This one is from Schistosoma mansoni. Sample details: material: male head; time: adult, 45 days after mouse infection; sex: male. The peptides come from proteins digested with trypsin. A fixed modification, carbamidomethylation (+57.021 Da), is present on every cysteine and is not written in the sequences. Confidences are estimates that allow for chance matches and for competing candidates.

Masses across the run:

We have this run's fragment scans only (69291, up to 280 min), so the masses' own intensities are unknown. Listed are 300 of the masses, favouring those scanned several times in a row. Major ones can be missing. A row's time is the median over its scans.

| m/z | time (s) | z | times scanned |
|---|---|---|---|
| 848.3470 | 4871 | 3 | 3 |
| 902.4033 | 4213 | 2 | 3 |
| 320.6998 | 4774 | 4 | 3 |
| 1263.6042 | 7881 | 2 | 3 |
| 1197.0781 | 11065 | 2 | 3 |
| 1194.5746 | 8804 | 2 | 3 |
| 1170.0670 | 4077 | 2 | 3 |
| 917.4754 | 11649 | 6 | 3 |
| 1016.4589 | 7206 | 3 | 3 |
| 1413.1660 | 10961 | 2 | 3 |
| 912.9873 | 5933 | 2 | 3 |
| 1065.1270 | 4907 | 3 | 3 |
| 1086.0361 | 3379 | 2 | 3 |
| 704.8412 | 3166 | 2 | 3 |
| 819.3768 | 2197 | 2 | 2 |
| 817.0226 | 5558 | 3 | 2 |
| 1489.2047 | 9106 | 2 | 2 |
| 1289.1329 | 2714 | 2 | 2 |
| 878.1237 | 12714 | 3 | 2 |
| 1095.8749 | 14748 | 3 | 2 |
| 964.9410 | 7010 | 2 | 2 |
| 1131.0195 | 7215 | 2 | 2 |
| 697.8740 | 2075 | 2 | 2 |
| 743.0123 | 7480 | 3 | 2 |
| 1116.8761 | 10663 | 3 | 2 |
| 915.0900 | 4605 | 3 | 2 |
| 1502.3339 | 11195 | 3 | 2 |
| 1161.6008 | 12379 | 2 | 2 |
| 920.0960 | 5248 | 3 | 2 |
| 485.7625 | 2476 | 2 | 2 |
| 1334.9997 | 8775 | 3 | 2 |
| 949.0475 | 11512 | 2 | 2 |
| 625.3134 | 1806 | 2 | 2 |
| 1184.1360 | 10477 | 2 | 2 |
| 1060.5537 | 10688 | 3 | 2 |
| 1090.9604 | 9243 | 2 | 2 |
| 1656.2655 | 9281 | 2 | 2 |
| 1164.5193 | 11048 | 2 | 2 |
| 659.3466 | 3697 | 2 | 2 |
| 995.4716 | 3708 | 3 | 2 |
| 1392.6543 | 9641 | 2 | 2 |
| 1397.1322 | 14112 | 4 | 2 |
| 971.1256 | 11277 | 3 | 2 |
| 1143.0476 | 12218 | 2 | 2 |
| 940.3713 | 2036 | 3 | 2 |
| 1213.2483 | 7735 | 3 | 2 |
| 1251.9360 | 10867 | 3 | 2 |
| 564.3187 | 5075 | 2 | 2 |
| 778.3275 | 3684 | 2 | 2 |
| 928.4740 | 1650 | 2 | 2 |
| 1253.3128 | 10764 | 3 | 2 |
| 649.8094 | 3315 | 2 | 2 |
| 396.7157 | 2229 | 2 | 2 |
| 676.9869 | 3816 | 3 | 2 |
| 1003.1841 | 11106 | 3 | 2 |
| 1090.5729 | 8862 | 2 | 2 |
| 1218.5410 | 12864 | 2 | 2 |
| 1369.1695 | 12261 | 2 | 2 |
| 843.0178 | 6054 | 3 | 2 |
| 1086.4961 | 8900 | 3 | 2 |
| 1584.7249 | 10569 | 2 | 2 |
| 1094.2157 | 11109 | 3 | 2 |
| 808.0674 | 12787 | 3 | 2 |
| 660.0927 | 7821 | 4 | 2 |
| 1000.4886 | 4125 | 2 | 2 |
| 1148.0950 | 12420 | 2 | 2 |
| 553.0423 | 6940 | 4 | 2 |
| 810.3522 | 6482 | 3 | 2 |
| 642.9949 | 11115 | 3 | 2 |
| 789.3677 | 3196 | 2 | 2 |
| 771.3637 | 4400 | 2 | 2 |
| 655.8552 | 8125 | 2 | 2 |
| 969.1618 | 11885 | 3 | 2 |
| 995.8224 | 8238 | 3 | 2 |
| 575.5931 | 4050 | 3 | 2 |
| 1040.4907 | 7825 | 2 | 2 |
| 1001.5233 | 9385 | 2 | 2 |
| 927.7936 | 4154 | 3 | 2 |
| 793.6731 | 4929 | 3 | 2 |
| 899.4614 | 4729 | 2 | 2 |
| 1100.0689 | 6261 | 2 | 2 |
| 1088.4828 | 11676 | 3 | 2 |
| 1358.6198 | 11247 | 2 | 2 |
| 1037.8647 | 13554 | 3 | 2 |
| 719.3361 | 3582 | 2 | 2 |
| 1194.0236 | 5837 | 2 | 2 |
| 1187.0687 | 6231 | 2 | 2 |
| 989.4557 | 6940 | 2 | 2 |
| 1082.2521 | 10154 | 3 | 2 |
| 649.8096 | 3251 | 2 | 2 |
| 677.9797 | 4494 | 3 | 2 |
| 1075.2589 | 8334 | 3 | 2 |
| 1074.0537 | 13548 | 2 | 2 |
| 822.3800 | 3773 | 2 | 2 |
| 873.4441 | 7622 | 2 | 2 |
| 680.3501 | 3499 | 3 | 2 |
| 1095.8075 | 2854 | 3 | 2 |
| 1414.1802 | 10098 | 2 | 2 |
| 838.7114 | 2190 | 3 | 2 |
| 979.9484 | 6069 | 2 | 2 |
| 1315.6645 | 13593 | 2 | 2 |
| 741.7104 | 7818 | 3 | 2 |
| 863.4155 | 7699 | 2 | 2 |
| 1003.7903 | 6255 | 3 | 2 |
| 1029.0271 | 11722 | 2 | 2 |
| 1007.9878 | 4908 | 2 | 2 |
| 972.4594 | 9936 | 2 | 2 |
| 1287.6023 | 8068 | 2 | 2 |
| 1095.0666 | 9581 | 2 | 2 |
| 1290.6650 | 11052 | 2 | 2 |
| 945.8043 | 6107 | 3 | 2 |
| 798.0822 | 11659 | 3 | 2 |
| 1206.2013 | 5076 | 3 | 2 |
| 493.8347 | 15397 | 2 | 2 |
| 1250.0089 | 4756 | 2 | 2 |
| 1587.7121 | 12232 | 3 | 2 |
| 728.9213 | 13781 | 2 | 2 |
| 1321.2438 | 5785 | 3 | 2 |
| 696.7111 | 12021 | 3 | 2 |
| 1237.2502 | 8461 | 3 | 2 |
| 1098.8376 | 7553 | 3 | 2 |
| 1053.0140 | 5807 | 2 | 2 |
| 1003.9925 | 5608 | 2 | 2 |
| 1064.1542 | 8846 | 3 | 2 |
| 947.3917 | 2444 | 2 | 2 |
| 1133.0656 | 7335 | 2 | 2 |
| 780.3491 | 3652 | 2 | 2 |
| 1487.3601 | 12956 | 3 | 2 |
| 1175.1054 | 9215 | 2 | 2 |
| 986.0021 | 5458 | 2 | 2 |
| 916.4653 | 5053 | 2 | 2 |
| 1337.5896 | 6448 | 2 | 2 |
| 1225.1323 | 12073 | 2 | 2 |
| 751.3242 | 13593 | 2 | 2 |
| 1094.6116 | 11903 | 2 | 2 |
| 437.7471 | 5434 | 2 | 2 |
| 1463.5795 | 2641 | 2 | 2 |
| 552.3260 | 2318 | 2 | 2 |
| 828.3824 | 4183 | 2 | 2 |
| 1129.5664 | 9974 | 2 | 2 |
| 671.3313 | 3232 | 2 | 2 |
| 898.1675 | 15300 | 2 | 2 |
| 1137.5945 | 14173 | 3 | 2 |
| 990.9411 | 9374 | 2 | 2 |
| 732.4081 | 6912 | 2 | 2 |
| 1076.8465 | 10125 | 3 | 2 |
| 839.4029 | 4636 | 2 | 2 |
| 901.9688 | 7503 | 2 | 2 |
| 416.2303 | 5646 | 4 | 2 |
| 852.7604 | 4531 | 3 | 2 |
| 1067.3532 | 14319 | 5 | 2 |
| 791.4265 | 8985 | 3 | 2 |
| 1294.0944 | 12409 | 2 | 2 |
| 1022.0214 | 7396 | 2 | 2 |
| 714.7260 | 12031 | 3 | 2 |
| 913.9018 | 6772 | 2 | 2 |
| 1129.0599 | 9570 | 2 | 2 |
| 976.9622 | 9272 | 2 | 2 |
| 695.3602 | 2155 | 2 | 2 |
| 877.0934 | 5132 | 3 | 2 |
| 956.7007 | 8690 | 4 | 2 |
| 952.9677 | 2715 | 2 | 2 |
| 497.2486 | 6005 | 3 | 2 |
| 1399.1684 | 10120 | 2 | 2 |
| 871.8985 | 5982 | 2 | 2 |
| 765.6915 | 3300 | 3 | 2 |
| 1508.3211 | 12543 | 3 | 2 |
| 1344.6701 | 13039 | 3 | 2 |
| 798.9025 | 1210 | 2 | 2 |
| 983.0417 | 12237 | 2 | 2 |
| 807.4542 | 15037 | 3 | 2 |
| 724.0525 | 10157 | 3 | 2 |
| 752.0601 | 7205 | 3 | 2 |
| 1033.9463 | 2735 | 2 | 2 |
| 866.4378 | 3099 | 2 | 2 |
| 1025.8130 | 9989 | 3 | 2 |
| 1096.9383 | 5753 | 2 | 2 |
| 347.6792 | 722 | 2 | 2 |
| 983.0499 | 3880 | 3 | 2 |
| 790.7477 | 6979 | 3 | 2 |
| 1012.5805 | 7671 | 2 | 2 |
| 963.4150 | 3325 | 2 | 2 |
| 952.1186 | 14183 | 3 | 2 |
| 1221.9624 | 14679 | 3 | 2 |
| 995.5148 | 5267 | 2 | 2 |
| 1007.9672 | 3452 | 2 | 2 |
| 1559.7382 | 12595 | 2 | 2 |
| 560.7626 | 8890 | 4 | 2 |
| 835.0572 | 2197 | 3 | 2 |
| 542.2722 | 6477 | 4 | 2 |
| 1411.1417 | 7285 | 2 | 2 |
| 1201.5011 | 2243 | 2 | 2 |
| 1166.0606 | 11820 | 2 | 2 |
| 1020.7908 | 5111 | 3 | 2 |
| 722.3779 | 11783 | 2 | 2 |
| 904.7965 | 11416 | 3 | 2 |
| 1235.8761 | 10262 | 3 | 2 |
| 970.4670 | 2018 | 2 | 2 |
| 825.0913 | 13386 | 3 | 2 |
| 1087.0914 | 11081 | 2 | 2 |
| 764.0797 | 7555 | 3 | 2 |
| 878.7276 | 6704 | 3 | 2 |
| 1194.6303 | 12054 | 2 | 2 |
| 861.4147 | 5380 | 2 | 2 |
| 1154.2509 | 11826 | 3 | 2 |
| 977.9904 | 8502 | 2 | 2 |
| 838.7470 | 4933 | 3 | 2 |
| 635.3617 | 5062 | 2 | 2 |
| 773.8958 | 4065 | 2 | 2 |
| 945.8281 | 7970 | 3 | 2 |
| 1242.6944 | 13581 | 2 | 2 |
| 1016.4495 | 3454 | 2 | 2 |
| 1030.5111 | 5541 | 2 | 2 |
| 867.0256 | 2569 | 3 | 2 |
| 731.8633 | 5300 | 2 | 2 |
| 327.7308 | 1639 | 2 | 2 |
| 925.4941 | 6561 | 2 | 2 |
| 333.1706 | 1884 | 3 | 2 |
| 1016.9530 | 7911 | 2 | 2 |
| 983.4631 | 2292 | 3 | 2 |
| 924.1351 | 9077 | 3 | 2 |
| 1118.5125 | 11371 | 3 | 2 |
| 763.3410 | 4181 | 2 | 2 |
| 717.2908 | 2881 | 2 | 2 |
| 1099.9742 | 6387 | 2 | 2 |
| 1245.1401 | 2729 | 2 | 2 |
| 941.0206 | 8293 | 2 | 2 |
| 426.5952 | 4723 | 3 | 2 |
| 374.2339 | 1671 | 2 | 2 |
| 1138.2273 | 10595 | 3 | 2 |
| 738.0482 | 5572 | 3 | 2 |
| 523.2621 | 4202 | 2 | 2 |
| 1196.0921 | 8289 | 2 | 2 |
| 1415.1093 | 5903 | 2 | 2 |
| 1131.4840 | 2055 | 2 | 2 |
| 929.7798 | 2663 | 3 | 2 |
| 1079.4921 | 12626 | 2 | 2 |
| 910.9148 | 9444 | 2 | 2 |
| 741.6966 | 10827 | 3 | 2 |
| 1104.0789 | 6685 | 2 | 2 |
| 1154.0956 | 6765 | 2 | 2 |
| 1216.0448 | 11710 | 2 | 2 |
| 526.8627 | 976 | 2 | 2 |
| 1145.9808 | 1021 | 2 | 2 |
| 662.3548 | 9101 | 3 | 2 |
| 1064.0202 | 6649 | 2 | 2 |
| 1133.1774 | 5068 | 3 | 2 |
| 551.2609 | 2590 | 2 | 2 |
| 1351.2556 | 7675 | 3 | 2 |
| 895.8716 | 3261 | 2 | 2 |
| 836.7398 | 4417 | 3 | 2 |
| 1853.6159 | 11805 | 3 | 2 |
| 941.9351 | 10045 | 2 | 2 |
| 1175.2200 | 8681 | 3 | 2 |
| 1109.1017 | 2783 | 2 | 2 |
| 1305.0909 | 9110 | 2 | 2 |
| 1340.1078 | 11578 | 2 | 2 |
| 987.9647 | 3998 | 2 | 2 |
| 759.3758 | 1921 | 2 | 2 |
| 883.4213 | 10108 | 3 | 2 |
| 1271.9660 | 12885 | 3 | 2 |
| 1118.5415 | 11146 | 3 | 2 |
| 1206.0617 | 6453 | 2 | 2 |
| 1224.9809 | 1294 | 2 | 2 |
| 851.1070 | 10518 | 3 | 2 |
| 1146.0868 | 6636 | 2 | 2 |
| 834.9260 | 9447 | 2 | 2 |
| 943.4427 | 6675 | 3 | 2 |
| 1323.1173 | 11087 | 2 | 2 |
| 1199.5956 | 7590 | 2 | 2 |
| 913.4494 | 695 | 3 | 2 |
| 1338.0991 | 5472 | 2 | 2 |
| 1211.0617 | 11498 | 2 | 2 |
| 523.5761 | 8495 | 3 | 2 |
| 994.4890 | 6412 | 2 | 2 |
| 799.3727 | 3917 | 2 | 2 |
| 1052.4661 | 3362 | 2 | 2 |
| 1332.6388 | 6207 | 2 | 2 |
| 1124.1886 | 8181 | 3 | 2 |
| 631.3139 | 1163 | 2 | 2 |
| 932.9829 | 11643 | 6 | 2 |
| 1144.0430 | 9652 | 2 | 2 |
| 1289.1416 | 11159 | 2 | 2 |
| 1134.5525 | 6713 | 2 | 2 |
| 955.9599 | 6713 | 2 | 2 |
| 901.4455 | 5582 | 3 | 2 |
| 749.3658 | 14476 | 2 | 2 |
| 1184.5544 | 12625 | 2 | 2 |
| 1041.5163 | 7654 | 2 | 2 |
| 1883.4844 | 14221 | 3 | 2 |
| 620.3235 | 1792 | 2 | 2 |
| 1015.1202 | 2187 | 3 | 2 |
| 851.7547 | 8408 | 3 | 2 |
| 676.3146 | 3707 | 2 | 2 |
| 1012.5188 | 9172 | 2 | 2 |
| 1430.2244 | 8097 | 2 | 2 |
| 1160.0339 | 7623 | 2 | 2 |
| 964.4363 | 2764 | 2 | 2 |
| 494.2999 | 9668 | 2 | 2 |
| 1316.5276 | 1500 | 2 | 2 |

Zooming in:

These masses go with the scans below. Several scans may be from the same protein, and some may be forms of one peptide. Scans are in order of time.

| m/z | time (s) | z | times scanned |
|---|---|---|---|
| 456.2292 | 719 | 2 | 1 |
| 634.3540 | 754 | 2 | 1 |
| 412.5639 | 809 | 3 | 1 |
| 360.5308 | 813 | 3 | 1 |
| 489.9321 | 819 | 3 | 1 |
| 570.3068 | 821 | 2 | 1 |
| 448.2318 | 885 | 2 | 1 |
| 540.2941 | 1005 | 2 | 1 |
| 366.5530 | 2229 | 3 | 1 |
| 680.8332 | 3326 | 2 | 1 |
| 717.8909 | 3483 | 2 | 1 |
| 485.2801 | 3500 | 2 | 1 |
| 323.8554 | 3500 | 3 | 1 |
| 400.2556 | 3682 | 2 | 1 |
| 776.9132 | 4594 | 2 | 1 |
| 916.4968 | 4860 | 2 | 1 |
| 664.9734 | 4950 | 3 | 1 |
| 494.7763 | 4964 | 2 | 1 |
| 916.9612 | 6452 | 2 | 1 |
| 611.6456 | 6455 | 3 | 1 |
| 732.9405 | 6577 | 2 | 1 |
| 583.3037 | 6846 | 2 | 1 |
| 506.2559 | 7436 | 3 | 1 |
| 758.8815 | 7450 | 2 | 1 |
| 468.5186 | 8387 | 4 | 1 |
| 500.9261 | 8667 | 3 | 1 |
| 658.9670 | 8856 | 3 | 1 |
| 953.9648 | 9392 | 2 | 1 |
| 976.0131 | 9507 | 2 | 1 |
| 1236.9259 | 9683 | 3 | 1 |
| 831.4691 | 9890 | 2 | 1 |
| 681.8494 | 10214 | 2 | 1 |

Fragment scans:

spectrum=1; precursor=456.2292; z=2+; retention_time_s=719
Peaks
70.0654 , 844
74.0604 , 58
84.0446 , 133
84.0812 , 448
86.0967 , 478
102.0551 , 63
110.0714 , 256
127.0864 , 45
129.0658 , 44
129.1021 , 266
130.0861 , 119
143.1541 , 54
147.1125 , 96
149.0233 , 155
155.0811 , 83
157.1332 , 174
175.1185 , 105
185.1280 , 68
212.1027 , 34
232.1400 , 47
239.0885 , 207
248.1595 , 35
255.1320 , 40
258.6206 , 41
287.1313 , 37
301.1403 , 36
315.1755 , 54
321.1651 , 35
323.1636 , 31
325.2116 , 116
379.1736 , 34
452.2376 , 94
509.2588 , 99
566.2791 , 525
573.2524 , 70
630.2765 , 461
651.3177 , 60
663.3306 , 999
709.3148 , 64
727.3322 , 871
What each peak is:
immonium P 70.0654
immonium L/I 86.0967
immonium H 110.0714
int PG-CO 127.0864
int PG 155.0811
a2 157.1332
y1 175.1185
b2 185.1280
int PGG 212.1027
y2 232.1400
y5-CH4SO²⁺ 255.1320
y4²⁺ 258.6206
y5²⁺ 287.1313
y3-CH4SO 315.1755
y3 379.1736
y4-CH4SO 452.2376
y5-CH4SO 509.2588
y6-CH4SO 566.2791
y5 573.2524
y6 630.2765
y7-CH4SO 663.3306
y7 727.3322
Candidate: LAPGGHM[Oxidation]GR [99%]

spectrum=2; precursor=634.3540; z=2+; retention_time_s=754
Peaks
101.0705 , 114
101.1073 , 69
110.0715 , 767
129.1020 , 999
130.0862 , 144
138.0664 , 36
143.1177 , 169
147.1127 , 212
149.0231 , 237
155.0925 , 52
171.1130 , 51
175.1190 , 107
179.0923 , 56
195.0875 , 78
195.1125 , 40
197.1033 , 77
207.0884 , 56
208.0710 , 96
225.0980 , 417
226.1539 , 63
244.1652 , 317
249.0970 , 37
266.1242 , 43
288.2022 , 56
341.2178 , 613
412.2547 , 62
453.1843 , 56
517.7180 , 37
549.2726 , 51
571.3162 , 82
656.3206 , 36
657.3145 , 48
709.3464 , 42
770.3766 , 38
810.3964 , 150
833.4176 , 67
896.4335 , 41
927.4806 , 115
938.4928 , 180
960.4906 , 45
What each peak is:
a1 101.1073
y1-H2O 129.1020
y1-NH3 130.0862
y1 147.1127
y2-H2O 226.1539
y2 244.1652
y3 341.2178
y4 412.2547
y6 656.3206
b9 927.4806
Candidate: KAANKVDEAPPK [90%]

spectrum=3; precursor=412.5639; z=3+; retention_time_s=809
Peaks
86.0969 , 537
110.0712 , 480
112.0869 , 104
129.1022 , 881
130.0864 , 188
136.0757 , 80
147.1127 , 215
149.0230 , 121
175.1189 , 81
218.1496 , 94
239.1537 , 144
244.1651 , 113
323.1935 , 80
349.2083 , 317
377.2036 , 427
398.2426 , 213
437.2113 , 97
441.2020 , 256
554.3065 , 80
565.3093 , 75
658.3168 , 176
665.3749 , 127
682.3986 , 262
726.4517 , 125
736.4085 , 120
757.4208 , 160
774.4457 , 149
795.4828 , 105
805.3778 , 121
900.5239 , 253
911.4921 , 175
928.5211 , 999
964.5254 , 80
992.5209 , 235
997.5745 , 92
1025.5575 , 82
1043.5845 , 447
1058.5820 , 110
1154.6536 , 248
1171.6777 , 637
What each peak is:
immonium L/I 86.0969
immonium H 110.0712
immonium R-NH3 112.0869
y1-H2O 129.1022
y1-NH3 130.0864
y1 147.1127
y2 244.1651
b3-CH4SO 377.2036
y4 398.2426
b3 441.2020
y6-NH3 665.3749
y6 682.3986
b6-CH4SO 774.4457
y7 795.4828
b8-CH4SO 928.5211
a8 964.5254
b8 992.5209
Candidate: RM[Oxidation]HLQRPGPK [99%]

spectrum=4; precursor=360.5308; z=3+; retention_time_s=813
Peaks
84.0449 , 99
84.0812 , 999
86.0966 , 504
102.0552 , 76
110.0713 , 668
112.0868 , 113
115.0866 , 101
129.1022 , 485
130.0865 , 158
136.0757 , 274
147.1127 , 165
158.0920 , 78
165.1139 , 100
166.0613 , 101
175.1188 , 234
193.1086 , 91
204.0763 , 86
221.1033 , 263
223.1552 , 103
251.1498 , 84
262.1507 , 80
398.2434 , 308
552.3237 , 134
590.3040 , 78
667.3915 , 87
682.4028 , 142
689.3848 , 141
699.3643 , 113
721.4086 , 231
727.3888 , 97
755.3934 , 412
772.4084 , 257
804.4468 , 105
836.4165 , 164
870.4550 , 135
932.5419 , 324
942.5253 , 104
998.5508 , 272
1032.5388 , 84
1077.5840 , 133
Compared with scan 3, this peptide measures about 156.10 Da lighter. Recurring here: scan 3's y1, y4 and y6. Moved by the same mass: that scan's b8 to 836.4165 (b7 here).
What each peak is:
immonium Q-NH3 84.0449
immonium K-NH3 84.0812
immonium L/I 86.0966
immonium H 110.0713
immonium R-NH3 112.0868
y1-H2O 129.1022
y1-NH3 130.0865
y1 147.1127
b2-CH4SO 221.1033
y4 398.2434
y6 682.4028
b7 836.4165
y8 932.5419
Candidate: M[Oxidation]HLQRPGPK [99%]

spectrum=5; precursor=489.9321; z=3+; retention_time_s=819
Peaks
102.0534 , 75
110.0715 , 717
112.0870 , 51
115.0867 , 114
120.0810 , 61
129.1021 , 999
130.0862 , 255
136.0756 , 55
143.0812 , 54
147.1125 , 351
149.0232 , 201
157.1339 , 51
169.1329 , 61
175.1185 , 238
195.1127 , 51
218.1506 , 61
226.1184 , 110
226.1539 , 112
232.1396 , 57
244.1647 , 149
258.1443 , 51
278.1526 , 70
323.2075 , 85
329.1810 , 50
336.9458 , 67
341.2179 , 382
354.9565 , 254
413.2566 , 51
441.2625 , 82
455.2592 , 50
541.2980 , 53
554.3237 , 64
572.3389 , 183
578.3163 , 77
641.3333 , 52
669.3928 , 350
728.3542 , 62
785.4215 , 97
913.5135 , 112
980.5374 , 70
What each peak is:
immonium E 102.0534
a2 115.0867
y1-H2O 129.1021
y1-NH3 130.0862
b2 143.0812
y1 147.1125
y2 218.1506
int PPK 323.2075
y3-H2O 329.1810
y5-H2O 554.3237
y5 572.3389
y6 669.3928
b7 728.3542
Candidate: AANKVDEAPPKEAK [90%]

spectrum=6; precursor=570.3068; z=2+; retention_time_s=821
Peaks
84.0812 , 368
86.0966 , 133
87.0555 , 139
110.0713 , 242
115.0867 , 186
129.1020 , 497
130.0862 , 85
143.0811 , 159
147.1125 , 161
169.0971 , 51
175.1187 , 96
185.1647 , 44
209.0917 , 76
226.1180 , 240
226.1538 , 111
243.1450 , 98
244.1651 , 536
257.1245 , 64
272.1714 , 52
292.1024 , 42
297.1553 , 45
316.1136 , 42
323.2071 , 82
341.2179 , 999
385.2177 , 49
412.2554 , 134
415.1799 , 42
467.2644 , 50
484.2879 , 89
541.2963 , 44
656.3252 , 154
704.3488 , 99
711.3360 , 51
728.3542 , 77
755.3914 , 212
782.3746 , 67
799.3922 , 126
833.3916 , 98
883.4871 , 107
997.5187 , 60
Relative to scan 2, this peptide measures about 128.09 Da lighter. Shared peaks include that scan's y1, y2, y3, y4 and y6. Shifted by that mass: that scan's b9 to 799.3922 (b8 here).
What each peak is:
immonium K-NH3 84.0812
immonium N 87.0555
a2 115.0867
y1-H2O 129.1020
y1-NH3 130.0862
b2 143.0811
y1 147.1125
int AP 169.0971
y2-H2O 226.1538
int NK 243.1450
y2 244.1651
b3 257.1245
int DEA 316.1136
y3-H2O 323.2071
y3 341.2179
b4 385.2177
y4 412.2554
int VDEA 415.1799
b5-NH3 467.2644
b5 484.2879
y5 541.2963
y6 656.3252
b7-NH3 711.3360
b7 728.3542
y7 755.3914
b8 799.3922
y8 883.4871
Candidate: AANKVDEAPPK [99%]

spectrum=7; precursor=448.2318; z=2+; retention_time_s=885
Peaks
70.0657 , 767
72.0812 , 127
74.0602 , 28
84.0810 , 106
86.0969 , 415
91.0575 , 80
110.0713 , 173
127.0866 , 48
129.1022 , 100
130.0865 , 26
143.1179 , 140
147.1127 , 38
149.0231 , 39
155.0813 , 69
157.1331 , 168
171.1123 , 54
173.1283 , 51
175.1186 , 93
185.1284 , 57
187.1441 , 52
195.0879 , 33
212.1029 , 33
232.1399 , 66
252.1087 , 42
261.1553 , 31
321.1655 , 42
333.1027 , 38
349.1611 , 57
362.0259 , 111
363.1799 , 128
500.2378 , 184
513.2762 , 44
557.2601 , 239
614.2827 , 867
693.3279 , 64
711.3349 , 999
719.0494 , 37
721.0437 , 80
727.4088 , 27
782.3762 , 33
Compared with scan 1, this peptide measures about 15.99 Da lighter. Shared peaks include scan 1's b2, y1 and y2. Moved by the same mass: that scan's y3 to 363.1799, y5 to 557.2601, y6 to 614.2827, y7 to 711.3349.
What each peak is:
immonium P 70.0657
immonium L/I 86.0969
immonium H 110.0713
int PG-CO 127.0866
int PG 155.0813
a2 157.1331
y1 175.1186
b2 185.1284
int GH 195.0879
int PGG 212.1029
y2 232.1399
int GGH 252.1087
int PGGH 349.1611
y3 363.1799
y4 500.2378
y5 557.2601
y6 614.2827
y7 711.3349
y8 782.3762
Candidate: LAPGGHMGR [99%]

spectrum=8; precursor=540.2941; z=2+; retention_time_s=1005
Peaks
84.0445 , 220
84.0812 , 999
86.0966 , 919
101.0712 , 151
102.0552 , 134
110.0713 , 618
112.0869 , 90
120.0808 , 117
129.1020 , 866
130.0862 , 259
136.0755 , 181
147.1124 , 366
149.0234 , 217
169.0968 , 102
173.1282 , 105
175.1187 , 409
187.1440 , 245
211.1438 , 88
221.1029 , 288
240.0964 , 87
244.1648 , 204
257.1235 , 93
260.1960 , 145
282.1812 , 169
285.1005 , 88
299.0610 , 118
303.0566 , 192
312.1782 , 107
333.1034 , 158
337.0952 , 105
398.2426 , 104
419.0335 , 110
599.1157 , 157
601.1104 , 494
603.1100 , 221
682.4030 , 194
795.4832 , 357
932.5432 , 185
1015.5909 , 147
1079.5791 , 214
The same neutral mass as scan 4, at another charge, but 3 min later. The peaks in common include scan 4's y1, y4, y6 and y8.
What each peak is:
immonium Q-NH3 84.0445
immonium K-NH3 84.0812
immonium L/I 86.0966
immonium Q 101.0712
immonium H 110.0713
immonium R-NH3 112.0869
y1-H2O 129.1020
y1-NH3 130.0862
y1 147.1124
b2-CH4SO 221.1029
y2 244.1648
b2 285.1005
y4 398.2426
y6 682.4030
y7 795.4832
y8 932.5432
precursor 1079.5791
Candidate: M[Oxidation]HLQRPGPK [99%]

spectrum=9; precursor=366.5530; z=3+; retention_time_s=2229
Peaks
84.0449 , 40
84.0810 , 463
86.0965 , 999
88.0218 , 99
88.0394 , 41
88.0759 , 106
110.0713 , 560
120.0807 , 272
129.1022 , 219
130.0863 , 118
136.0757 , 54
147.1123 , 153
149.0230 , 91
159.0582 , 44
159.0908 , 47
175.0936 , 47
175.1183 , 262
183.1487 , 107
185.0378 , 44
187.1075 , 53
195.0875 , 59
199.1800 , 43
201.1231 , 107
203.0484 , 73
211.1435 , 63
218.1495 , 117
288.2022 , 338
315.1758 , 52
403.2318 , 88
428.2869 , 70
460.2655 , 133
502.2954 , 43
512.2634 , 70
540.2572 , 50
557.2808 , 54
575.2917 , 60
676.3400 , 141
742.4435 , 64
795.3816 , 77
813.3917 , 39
What each peak is:
immonium K-NH3 84.0810
immonium L/I 86.0965
immonium H 110.0713
immonium F 120.0807
y1-H2O 129.1022
y1-NH3 130.0863
y1 147.1123
int LP-CO 183.1487
y2-NH3 201.1231
int LP 211.1435
y2 218.1495
y4 428.2869
b5-NH3 540.2572
b5 557.2808
Candidate: KSGFHLPIAK [90%]

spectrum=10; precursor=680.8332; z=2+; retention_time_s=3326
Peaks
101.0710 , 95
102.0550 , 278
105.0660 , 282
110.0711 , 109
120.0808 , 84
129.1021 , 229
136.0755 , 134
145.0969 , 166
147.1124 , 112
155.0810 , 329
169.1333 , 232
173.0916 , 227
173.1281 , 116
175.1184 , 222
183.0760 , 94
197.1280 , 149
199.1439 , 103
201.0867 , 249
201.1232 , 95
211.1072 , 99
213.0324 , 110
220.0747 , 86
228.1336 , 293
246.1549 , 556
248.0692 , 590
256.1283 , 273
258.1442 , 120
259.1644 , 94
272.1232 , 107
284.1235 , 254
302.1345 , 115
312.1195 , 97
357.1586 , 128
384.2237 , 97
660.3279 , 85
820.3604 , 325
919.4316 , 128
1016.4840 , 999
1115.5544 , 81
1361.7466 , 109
What each peak is: -
Candidate: unassigned

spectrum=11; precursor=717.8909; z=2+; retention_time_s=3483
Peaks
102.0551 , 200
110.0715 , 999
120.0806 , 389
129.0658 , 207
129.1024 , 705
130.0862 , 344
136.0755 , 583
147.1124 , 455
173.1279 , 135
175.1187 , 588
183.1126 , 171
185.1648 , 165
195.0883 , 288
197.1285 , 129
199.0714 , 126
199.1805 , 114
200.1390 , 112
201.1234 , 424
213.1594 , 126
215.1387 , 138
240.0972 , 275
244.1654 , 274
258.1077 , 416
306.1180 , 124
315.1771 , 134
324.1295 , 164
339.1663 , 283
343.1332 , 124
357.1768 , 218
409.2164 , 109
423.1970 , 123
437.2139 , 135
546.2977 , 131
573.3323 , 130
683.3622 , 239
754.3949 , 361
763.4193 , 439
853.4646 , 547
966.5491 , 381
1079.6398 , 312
What each peak is:
immonium E 102.0551
immonium H 110.0715
y1-H2O 129.1024
y1-NH3 130.0862
y1 147.1124
b2 195.0883
y2 244.1654
b3-H2O 306.1180
b3 324.1295
a4 409.2164
b4 437.2139
Candidate: HGEILSALQQNPK [90%]
Probably co-isolated: EQVLIVAHGNSLR [z=2] - y1 175.1187, b2 258.1077, b3 357.1768, y5 546.2977, y6 683.3622, y7 754.3949, y8 853.4646, y9 966.5491

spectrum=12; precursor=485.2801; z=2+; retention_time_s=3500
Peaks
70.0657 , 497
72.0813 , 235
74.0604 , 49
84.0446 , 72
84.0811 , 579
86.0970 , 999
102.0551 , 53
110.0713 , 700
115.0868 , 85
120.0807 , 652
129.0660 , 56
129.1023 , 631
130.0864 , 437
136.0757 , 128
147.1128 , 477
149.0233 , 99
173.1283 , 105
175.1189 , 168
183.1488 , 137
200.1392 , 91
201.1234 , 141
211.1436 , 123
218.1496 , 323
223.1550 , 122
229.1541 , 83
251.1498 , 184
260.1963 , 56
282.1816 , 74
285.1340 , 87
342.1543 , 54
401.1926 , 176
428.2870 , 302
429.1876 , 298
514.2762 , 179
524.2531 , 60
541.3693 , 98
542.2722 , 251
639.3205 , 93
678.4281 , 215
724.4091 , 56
Relative to scan 9, this peptide measures about 128.09 Da lighter. The peaks in common include scan 9's y1, y2 and y4. Moved by the same mass: that scan's b5 to 429.1876 (b4 here).
What each peak is:
immonium P 70.0657
immonium K-NH3 84.0811
immonium L/I 86.0970
immonium H 110.0713
immonium F 120.0807
y1-H2O 129.1023
y1-NH3 130.0864
y1 147.1128
int LP-CO 183.1488
y2-H2O 200.1392
y2-NH3 201.1234
int LP 211.1436
y2 218.1496
int HL-CO 223.1550
int HL 251.1498
int PIA 282.1816
int FH 285.1340
int GFH 342.1543
a4 401.1926
y4 428.2870
b4 429.1876
a5 514.2762
y5 541.3693
b5 542.2722
b6 639.3205
y6 678.4281
Candidate: SGFHLPIAK [99%]

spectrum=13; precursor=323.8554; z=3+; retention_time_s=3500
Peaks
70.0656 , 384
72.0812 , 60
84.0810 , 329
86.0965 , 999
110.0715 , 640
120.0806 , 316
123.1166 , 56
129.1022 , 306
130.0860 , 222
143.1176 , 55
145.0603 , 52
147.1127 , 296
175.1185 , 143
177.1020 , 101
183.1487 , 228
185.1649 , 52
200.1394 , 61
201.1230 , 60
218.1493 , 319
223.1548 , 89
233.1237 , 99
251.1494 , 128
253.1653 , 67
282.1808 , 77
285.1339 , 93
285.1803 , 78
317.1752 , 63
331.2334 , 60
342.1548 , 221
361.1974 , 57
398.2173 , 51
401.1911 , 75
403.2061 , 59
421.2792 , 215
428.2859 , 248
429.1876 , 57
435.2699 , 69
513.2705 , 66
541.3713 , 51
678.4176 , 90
The same neutral mass as scan 12, in a different charge state and at about the same time. Shared peaks include scan 12's b4, y1, y2, y4 and y5.
What each peak is:
immonium P 70.0656
immonium K-NH3 84.0810
immonium L/I 86.0965
immonium H 110.0715
immonium F 120.0806
y1-H2O 129.1022
y1-NH3 130.0860
b2 145.0603
y1 147.1127
y2-H2O 200.1394
y2-NH3 201.1230
y2 218.1493
int HL-CO 223.1548
int HL 251.1494
int PIA 282.1808
int FH 285.1339
y3 331.2334
int GFH 342.1548
int FHL 398.2173
a4 401.1911
y4 428.2859
b4 429.1876
y5 541.3713
Candidate: SGFHLPIAK [99%]

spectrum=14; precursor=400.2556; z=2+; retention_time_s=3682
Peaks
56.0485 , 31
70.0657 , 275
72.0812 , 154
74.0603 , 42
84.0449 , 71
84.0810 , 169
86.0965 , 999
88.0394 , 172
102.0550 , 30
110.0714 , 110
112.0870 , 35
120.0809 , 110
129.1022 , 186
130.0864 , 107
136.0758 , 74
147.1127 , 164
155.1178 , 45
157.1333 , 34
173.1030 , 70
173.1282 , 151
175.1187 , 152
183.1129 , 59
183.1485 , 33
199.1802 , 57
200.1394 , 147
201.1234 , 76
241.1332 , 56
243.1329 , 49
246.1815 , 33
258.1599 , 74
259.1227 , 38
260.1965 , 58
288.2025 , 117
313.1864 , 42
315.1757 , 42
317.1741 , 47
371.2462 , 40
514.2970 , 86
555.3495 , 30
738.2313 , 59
What each peak is:
immonium Q-NH3 84.0449
immonium K-NH3 84.0810
immonium L/I 86.0965
y1-H2O 129.1022
y1-NH3 130.0864
y1 147.1127
a2 200.1394
y2 260.1965
int LQA 313.1864
y5-NH3 555.3495
Candidate: NLQALLK [80%]

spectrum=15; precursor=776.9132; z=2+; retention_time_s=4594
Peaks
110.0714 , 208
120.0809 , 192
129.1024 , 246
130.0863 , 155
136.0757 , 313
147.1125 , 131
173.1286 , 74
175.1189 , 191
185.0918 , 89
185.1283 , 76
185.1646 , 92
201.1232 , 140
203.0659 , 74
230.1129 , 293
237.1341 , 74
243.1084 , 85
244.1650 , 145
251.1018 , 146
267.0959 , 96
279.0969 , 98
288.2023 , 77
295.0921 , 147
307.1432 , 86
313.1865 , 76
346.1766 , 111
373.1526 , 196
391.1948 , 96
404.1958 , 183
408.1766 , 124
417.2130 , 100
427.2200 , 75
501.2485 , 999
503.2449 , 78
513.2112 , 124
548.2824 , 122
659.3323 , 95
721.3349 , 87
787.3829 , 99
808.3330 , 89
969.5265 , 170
What each peak is:
y1-H2O 129.1024
y1-NH3 130.0863
y1 147.1125
a2 185.1646
y2 244.1650
y4-NH3 427.2200
y9 969.5265
Candidate: IVNQEPTIDVEAPK [60%]

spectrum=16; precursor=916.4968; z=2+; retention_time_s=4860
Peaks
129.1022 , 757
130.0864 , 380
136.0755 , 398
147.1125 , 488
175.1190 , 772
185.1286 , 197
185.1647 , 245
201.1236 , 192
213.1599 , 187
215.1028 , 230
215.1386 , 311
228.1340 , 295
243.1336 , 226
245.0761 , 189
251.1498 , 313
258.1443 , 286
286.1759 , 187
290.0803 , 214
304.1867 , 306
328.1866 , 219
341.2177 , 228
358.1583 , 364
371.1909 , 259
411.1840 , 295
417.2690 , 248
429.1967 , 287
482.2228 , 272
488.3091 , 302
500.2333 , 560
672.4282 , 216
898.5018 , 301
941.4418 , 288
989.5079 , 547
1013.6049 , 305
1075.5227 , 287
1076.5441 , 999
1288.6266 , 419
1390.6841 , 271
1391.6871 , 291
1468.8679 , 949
What each peak is: -
Candidate: unknown

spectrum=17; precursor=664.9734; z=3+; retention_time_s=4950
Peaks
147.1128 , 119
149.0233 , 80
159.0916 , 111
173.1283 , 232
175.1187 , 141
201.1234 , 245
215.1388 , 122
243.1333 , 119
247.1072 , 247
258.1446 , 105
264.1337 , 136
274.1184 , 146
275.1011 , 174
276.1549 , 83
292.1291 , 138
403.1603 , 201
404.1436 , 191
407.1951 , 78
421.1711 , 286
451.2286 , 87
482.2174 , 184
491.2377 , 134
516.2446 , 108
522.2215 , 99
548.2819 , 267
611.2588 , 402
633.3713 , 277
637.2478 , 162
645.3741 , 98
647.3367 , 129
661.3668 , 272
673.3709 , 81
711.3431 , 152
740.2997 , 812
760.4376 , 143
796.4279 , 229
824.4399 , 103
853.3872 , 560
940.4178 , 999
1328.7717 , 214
What each peak is:
a2 173.1283
y1 175.1187
b2 201.1234
y3 482.2174
y13²⁺ 853.3872
y15²⁺ 940.4178
Candidate: ISSLPEAHFYDNHCFR [90%]

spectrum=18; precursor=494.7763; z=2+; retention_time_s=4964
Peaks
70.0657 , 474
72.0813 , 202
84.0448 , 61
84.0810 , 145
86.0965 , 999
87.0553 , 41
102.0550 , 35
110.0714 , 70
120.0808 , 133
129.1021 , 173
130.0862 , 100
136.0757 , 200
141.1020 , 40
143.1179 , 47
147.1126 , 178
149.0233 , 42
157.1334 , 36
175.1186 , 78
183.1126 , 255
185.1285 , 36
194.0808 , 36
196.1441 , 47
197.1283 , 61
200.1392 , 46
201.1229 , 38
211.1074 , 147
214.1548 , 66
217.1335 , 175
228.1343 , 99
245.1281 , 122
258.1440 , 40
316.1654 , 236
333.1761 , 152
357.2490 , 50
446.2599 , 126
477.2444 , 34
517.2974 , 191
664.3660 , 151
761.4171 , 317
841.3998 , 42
What each peak is:
immonium P 70.0657
immonium E-H2O 84.0448
immonium K-NH3 84.0810
immonium L/I 86.0965
immonium N 87.0553
immonium E 102.0550
immonium F 120.0808
y1-H2O 129.1021
y1-NH3 130.0862
y1 147.1126
int AL-CO 157.1334
int AL 185.1285
a2 200.1392
b2-NH3 211.1074
int PF-CO 217.1335
b2 228.1343
int PF 245.1281
y2-H2O 258.1440
int PFA 316.1654
y3 333.1761
y4 446.2599
y5 517.2974
y6 664.3660
y7 761.4171
Candidate: LNPFALGEK [99%]

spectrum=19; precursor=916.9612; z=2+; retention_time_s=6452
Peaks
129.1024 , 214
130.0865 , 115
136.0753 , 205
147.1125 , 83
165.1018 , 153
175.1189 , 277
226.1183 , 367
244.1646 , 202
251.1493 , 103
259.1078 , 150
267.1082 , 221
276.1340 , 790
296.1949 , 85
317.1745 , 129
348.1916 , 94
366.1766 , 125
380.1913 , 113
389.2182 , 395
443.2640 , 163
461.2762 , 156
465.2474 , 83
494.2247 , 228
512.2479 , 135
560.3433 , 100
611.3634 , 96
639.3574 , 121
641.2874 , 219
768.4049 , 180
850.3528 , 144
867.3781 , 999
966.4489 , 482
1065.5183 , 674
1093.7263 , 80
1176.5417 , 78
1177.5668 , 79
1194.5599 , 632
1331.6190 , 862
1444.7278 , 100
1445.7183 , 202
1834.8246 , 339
What each peak is:
immonium Y 136.0753
y1 175.1189
int LH 251.1493
b2-NH3 259.1078
int HE 267.1082
b2 276.1340
int VVP 296.1949
int HEV 366.1766
int LHE 380.1913
b3 389.2182
int HEVV 465.2474
y4 512.2479
a5 611.3634
b5 639.3574
y5 641.2874
b6 768.4049
y7-NH3 850.3528
y7 867.3781
y8 966.4489
y9 1065.5183
y10-H2O 1176.5417
y10 1194.5599
y11 1331.6190
Candidate: FQLLHEVVPEESSYR [99%]

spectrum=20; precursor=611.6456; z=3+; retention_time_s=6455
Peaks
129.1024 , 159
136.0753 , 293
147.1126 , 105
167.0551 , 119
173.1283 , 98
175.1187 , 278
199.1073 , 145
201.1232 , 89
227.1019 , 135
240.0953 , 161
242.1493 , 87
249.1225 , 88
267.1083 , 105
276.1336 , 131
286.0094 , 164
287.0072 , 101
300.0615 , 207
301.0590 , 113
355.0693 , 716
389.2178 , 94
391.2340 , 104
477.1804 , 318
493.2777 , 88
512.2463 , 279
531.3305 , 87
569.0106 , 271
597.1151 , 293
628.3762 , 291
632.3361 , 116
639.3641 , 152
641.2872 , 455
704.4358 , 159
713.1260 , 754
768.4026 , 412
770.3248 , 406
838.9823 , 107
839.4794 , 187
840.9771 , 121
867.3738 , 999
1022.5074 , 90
Same neutral mass as scan 19, in a different charge state and at about the same time. The peaks in common include that scan's b2, b3, b5, b6, y1, y4 and y5.
What each peak is:
immonium Y 136.0753
y1 175.1187
b2 276.1336
b3 389.2178
int LLHE 493.2777
y4 512.2463
b5 639.3641
y5 641.2872
b6 768.4026
y6 770.3248
Candidate: FQLLHEVVPEESSYR [99%]

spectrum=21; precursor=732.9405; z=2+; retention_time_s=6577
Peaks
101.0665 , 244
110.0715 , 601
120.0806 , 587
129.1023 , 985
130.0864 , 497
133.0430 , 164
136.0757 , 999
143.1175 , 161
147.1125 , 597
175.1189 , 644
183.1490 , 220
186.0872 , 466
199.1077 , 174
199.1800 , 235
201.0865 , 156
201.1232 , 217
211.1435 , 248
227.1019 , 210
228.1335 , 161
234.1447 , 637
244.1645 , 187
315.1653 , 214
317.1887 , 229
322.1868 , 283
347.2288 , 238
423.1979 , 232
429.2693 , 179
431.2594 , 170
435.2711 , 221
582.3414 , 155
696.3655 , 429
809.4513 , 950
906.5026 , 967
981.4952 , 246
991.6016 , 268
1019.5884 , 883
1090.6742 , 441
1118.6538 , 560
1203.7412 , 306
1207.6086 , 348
What each peak is:
y1-H2O 129.1023
y1-NH3 130.0864
y1 147.1125
y2 234.1447
y3 347.2288
y4-NH3 429.2693
b6 696.3655
b7 809.4513
b8 906.5026
b9 1019.5884
b10 1118.6538
Candidate: VDRVPELPLVLSK [99%]

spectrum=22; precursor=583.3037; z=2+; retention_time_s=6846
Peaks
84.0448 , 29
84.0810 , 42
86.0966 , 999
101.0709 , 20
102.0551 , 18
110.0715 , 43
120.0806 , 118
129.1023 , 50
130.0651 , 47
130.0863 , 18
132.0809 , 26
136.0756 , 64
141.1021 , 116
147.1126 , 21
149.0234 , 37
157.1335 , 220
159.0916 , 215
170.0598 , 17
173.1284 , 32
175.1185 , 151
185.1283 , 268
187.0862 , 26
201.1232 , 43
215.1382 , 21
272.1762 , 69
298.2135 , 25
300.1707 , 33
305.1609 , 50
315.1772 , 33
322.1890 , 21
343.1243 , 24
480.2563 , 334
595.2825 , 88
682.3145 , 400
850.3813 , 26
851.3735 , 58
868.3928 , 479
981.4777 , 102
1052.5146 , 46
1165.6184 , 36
What each peak is:
immonium L/I 86.0966
immonium F 120.0806
a2 157.1335
immonium W 159.0916
y1 175.1185
b2 185.1283
int IW-CO 272.1762
b3 298.2135
int IW 300.1707
y2-NH3 305.1609
y2 322.1890
y4 480.2563
y5 595.2825
y6 682.3145
y7-H2O 850.3813
y7-NH3 851.3735
y7 868.3928
y8 981.4777
y9 1052.5146
Candidate: LAIWSDSAFR [99%]

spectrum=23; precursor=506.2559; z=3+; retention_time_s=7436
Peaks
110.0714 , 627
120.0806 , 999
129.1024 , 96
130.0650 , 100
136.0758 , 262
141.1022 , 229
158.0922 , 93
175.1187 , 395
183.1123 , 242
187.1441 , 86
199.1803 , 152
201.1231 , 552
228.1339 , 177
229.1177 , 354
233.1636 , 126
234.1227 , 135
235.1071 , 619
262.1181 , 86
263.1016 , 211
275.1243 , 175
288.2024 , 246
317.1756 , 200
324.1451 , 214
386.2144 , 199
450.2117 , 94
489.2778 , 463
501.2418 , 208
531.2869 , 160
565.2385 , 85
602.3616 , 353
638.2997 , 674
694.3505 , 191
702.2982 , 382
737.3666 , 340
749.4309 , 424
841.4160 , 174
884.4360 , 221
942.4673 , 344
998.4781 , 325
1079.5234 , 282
What each peak is:
immonium H 110.0714
immonium F 120.0806
y1-NH3 158.0922
y1 175.1187
a2 201.1231
b2 229.1177
y3-CH4SO 386.2144
y3 450.2117
y4-CH4SO 501.2418
y4 565.2385
y5-CH4SO 638.2997
y5 702.2982
y6-CH4SO 737.3666
y7-CH4SO 884.4360
y8-CH4SO 998.4781
Candidate: LDLLNFVHDQM[Oxidation]R [90%]

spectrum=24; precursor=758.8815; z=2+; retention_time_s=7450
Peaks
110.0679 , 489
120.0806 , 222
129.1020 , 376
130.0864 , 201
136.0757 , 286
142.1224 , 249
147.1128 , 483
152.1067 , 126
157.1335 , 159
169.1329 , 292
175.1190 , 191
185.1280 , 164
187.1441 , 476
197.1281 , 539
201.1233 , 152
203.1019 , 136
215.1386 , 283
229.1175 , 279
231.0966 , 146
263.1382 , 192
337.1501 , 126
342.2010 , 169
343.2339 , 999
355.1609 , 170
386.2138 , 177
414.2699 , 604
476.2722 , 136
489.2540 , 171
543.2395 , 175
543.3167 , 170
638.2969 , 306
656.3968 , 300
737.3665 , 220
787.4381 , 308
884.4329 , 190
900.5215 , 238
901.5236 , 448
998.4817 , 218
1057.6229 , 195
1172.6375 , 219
What each peak is:
immonium F 120.0806
y1 175.1190
a2 201.1233
b2 229.1175
b3 342.2010
y3-CH4SO 386.2138
y5-CH4SO 638.2969
y6-CH4SO 737.3665
y7-CH4SO 884.4329
y8-CH4SO 998.4817
Candidate: LDLLNFVHDQM[Oxidation]R [90%]
Probably co-isolated: LTEDGVLMLEAPVK [z=2] - y1 147.1128, b2 215.1386, y3 343.2339, y4 414.2699, y5 543.3167, y6 656.3968, y7 787.4381, y8 900.5215

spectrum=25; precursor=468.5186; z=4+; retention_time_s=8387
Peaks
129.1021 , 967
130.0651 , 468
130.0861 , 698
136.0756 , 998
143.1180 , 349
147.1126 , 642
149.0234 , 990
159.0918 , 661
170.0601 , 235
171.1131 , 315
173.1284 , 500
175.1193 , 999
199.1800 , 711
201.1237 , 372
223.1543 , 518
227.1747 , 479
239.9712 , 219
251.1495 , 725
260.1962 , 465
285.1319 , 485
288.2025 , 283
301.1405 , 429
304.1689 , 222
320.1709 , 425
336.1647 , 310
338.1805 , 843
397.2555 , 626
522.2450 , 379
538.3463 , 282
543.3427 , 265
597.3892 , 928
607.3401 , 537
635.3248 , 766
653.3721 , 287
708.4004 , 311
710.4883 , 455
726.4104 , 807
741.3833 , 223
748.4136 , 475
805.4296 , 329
What each peak is:
y1-H2O 129.1021
y1-NH3 130.0861
y1 147.1126
immonium W 159.0918
y2 260.1962
int SIH-H2O 320.1709
int PTH 336.1647
int SIH 338.1805
y3 397.2555
int PTHW 522.2450
b5 635.3248
y6-H2O 708.4004
y6 726.4104
b6 748.4136
Candidate: LPTHWLLGNIESIHIK [90%]

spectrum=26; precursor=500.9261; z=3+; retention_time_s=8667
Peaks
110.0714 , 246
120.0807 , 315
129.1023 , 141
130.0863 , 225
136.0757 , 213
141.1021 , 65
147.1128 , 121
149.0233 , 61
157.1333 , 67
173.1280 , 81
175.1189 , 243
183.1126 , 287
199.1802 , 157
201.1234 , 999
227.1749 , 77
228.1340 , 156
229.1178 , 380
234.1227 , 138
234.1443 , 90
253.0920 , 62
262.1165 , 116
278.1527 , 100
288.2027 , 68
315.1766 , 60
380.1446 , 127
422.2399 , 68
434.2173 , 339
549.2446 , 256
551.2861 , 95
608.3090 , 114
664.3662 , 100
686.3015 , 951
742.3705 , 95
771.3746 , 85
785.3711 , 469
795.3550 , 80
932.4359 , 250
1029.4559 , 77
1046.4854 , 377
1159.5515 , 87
Against scan 23, the neutral mass is about 15.99 Da lighter. Shared peaks include scan 23's b2 and y1. Moved by the same mass: that scan's y3 to 434.2173, y4 to 549.2446, y5 to 686.3015.
What each peak is:
immonium H 110.0714
immonium F 120.0807
y1 175.1189
int LL-CO 199.1802
a2 201.1234
int LL 227.1749
int LN 228.1340
b2 229.1178
int NF-CO 234.1227
int HD 253.0920
int NF 262.1165
y3 434.2173
y4 549.2446
y5 686.3015
y6 785.3711
y7 932.4359
y8-NH3 1029.4559
y8 1046.4854
Candidate: LDLLNFVHDQMR [99%]

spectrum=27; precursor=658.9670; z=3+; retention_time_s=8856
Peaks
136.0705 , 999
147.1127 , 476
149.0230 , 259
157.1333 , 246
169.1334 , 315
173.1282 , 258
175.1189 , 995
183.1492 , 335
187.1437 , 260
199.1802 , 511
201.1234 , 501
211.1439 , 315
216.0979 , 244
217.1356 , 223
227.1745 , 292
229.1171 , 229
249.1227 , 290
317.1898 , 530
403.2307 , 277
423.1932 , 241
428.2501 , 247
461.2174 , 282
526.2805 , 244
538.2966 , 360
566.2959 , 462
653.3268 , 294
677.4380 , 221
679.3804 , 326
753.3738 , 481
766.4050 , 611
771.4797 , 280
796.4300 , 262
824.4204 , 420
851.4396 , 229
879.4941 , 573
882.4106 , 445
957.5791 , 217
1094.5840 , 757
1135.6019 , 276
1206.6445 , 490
What each peak is:
y1 175.1189
a2 249.1227
y3 403.2307
y4 566.2959
y5 679.3804
y7 851.4396
Candidate: EFLDGHYFDGDLYLDR [90%]

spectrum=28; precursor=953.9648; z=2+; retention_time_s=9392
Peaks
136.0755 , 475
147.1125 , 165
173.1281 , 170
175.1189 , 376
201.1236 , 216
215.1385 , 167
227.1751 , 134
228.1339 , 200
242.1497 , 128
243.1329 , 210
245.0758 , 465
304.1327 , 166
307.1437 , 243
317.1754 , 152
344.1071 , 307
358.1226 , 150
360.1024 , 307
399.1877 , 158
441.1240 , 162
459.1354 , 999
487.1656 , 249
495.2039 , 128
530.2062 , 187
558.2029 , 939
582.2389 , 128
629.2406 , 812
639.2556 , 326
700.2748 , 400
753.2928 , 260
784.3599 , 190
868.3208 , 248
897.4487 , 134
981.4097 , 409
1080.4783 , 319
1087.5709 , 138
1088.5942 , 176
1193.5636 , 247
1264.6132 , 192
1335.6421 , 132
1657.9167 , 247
What each peak is: -
Candidate: no peptide assigned

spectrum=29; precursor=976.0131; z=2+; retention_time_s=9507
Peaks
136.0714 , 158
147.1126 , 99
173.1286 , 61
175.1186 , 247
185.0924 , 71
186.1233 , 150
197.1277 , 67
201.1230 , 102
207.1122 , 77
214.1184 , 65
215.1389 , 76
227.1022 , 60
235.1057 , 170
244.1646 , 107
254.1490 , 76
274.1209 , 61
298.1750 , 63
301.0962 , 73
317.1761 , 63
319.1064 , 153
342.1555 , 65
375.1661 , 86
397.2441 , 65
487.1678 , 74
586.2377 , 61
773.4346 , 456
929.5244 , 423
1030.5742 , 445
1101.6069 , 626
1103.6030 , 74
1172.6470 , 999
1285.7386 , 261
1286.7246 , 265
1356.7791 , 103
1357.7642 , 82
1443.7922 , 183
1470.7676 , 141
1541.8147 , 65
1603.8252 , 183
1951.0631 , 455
What each peak is:
int SL-CO 173.1286
y1 175.1186
int PS 185.0924
int VP 197.1277
int SL 201.1230
a2 207.1122
b2 235.1057
int GVP 254.1490
int IC 274.1209
int PSL 298.1750
int CSA-H2O 301.0962
int CSA 319.1064
int VPSL 397.2441
y7 773.4346
y9 929.5244
y10 1030.5742
y11 1101.6069
y12 1172.6470
y13 1285.7386
y14 1356.7791
y15 1443.7922
y16 1603.8252
Candidate: YAICSAIAATGVPSLVMAR [99%]

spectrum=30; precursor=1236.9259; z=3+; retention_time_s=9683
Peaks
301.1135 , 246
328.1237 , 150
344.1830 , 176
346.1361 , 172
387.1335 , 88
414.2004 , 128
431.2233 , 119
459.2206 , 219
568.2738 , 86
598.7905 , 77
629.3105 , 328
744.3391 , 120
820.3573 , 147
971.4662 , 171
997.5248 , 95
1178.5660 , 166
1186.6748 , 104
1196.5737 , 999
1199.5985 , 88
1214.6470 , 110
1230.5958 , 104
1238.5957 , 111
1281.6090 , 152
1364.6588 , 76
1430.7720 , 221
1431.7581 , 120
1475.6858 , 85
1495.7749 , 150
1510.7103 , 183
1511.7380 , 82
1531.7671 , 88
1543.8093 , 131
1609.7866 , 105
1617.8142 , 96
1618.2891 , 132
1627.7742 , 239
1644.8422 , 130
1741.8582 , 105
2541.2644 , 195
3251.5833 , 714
What each peak is: -
Candidate: no confident match
Several fragments fit a peptide of similar m/z: SGSNLPSVTNPDGLREDTIFVSNLPQNIDHDVMK [z=3] - b4 346.1361, b5 459.2206, y5 629.3105, y6 744.3391, y8 971.4662, y10 1196.5737, y22 2541.2644, y29 3251.5833

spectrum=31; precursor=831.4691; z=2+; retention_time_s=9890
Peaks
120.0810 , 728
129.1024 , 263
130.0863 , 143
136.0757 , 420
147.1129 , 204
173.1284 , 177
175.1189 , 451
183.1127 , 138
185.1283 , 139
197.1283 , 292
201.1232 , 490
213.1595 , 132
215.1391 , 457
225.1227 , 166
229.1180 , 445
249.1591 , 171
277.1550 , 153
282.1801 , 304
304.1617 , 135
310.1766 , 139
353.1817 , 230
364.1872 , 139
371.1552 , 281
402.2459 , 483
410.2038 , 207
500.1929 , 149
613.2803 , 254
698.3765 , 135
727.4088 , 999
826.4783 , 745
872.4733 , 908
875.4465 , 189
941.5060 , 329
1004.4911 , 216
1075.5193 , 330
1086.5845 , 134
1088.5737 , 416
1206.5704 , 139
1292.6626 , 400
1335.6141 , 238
What each peak is:
y1-H2O 129.1024
y1-NH3 130.0863
immonium Y 136.0757
y1 147.1129
b3-H2O 282.1801
y8 872.4733
y10 1086.5845
Candidate: VSLYLTIPTGDELLK [60%]
Probably co-isolated: EIQGFFDVPIDNLR [z=2] - y1 175.1189, y3 402.2459, y6 727.4088, y7 826.4783, y8 941.5060, y9 1088.5737, y11 1292.6626

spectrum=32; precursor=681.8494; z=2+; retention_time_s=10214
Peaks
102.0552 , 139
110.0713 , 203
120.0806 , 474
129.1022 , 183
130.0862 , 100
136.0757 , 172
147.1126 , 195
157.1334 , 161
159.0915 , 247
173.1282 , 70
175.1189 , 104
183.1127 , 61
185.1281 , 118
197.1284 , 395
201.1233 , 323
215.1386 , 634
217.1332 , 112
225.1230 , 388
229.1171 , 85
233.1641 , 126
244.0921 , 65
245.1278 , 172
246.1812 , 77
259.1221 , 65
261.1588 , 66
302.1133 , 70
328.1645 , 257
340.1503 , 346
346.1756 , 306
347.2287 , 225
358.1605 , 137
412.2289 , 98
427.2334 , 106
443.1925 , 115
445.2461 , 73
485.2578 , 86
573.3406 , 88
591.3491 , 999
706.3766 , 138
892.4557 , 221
What each peak is:
a1 102.0552
immonium F 120.0806
y1-H2O 129.1022
y1-NH3 130.0862
y1 147.1126
immonium W 159.0915
int TV-CO 173.1282
int TV-H2O 183.1127
int TV 201.1233
a2 215.1386
int PF-CO 217.1332
b2-H2O 225.1230
int LD 229.1171
int PF 245.1278
y2 246.1812
int WD 302.1133
int PFT-H2O 328.1645
b3-H2O 340.1503
int PFT 346.1756
y3 347.2287
b3 358.1605
int PFTV 445.2461
y5-H2O 573.3406
y5 591.3491
y6 706.3766
y7 892.4557
Candidate: ELDIWDPFTVK [75%]

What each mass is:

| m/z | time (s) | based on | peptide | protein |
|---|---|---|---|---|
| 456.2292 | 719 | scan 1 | LAPGGHM[Oxidation]GR | Putative 60s ribosomal protein L4 (G4VJ35) |
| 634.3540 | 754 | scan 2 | KAANKVDEAPPK | Putative 60s ribosomal protein L4 (G4VJ35) |
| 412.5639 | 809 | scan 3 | RM[Oxidation]HLQRPGPK | Putative 60s ribosomal protein L4 (G4VJ35) |
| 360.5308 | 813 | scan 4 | M[Oxidation]HLQRPGPK | Putative 60s ribosomal protein L4 (G4VJ35) |
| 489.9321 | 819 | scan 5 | AANKVDEAPPKEAK | Putative 60s ribosomal protein L4 (G4VJ35) |
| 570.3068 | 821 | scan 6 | AANKVDEAPPK | Putative 60s ribosomal protein L4 (G4VJ35) |
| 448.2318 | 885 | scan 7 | LAPGGHMGR | Putative 60s ribosomal protein L4 (G4VJ35) |
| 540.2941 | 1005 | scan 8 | M[Oxidation]HLQRPGPK | Putative 60s ribosomal protein L4 (G4VJ35) |
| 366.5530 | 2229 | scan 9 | KSGFHLPIAK | Putative 60s ribosomal protein L4 (G4VJ35) |
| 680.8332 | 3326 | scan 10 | not assigned | - |
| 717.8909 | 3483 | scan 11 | HGEILSALQQNPK | Syntaxin, putative (A0A3Q0KTV4) |
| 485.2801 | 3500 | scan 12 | SGFHLPIAK | Putative 60s ribosomal protein L4 (G4VJ35) |
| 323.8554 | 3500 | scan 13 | SGFHLPIAK | Putative 60s ribosomal protein L4 (G4VJ35) |
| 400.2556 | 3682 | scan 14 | NLQALLK (uncertain) | Putative 60s ribosomal protein L4 (G4VJ35), if the peptide is right |
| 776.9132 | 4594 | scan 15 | IVNQEPTIDVEAPK (uncertain) | Troponin I (TnI), putative (A0A3Q0KDP5), if the peptide is right |
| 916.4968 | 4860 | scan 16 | not assigned | - |
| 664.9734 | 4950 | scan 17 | ISSLPEAHFYDNHCFR | GFO_IDH_MocA domain-containing protein (G4M0J1) |
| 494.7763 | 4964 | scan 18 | LNPFALGEK | Putative 60s ribosomal protein L4 (G4VJ35) |
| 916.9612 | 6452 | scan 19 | FQLLHEVVPEESSYR | Putative chaperone binding protein (A0A3Q0KC80) |
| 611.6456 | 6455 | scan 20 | FQLLHEVVPEESSYR | Putative chaperone binding protein (A0A3Q0KC80) |
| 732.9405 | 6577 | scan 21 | VDRVPELPLVLSK | Putative 60s ribosomal protein L4 (G4VJ35) |
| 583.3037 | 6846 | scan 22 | LAIWSDSAFR | Putative 60s ribosomal protein L4 (G4VJ35) |
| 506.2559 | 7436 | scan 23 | LDLLNFVHDQM[Oxidation]R | Putative 60s ribosomal protein L4 (G4VJ35) |
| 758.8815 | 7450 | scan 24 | LDLLNFVHDQM[Oxidation]R | Putative 60s ribosomal protein L4 (G4VJ35) |
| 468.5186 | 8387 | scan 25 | LPTHWLLGNIESIHIK | GFO_IDH_MocA domain-containing protein (G4M0J1) |
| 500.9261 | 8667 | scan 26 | LDLLNFVHDQMR | Putative 60s ribosomal protein L4 (G4VJ35) |
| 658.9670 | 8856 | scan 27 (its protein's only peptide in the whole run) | EFLDGHYFDGDLYLDR | Prostamide/prostaglandin F synthase (A0A5K4EYR3) (rests on one peptide) |
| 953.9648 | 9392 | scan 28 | not assigned | - |
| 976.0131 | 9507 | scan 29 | YAICSAIAATGVPSLVMAR | Putative 60s ribosomal protein L4 (G4VJ35) |
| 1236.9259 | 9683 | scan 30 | not assigned | - |
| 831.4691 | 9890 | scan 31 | VSLYLTIPTGDELLK (uncertain) | Putative chaperone binding protein (A0A3Q0KC80), if the peptide is right |
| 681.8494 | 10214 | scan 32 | ELDIWDPFTVK (uncertain) | - |

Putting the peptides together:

- Scans 1, 2, 3, 4, 5, 6, 7, 8, 9, 12, 13, 18, 21, 22, 23, 24, 26 and 29: 13 peptides of Putative 60s ribosomal protein L4 (G4VJ35). These scans cover residues 34-45, 122-140, 144-156, 240-258, 274-283, 306-315, 330-338 and 356-370 of its 375 residues. Scan 14 may belong here too.
- Scans 17 and 25: 2 peptides of GFO_IDH_MocA domain-containing protein (G4M0J1). These scans cover residues 163-178 and 288-303 of its 489 residues.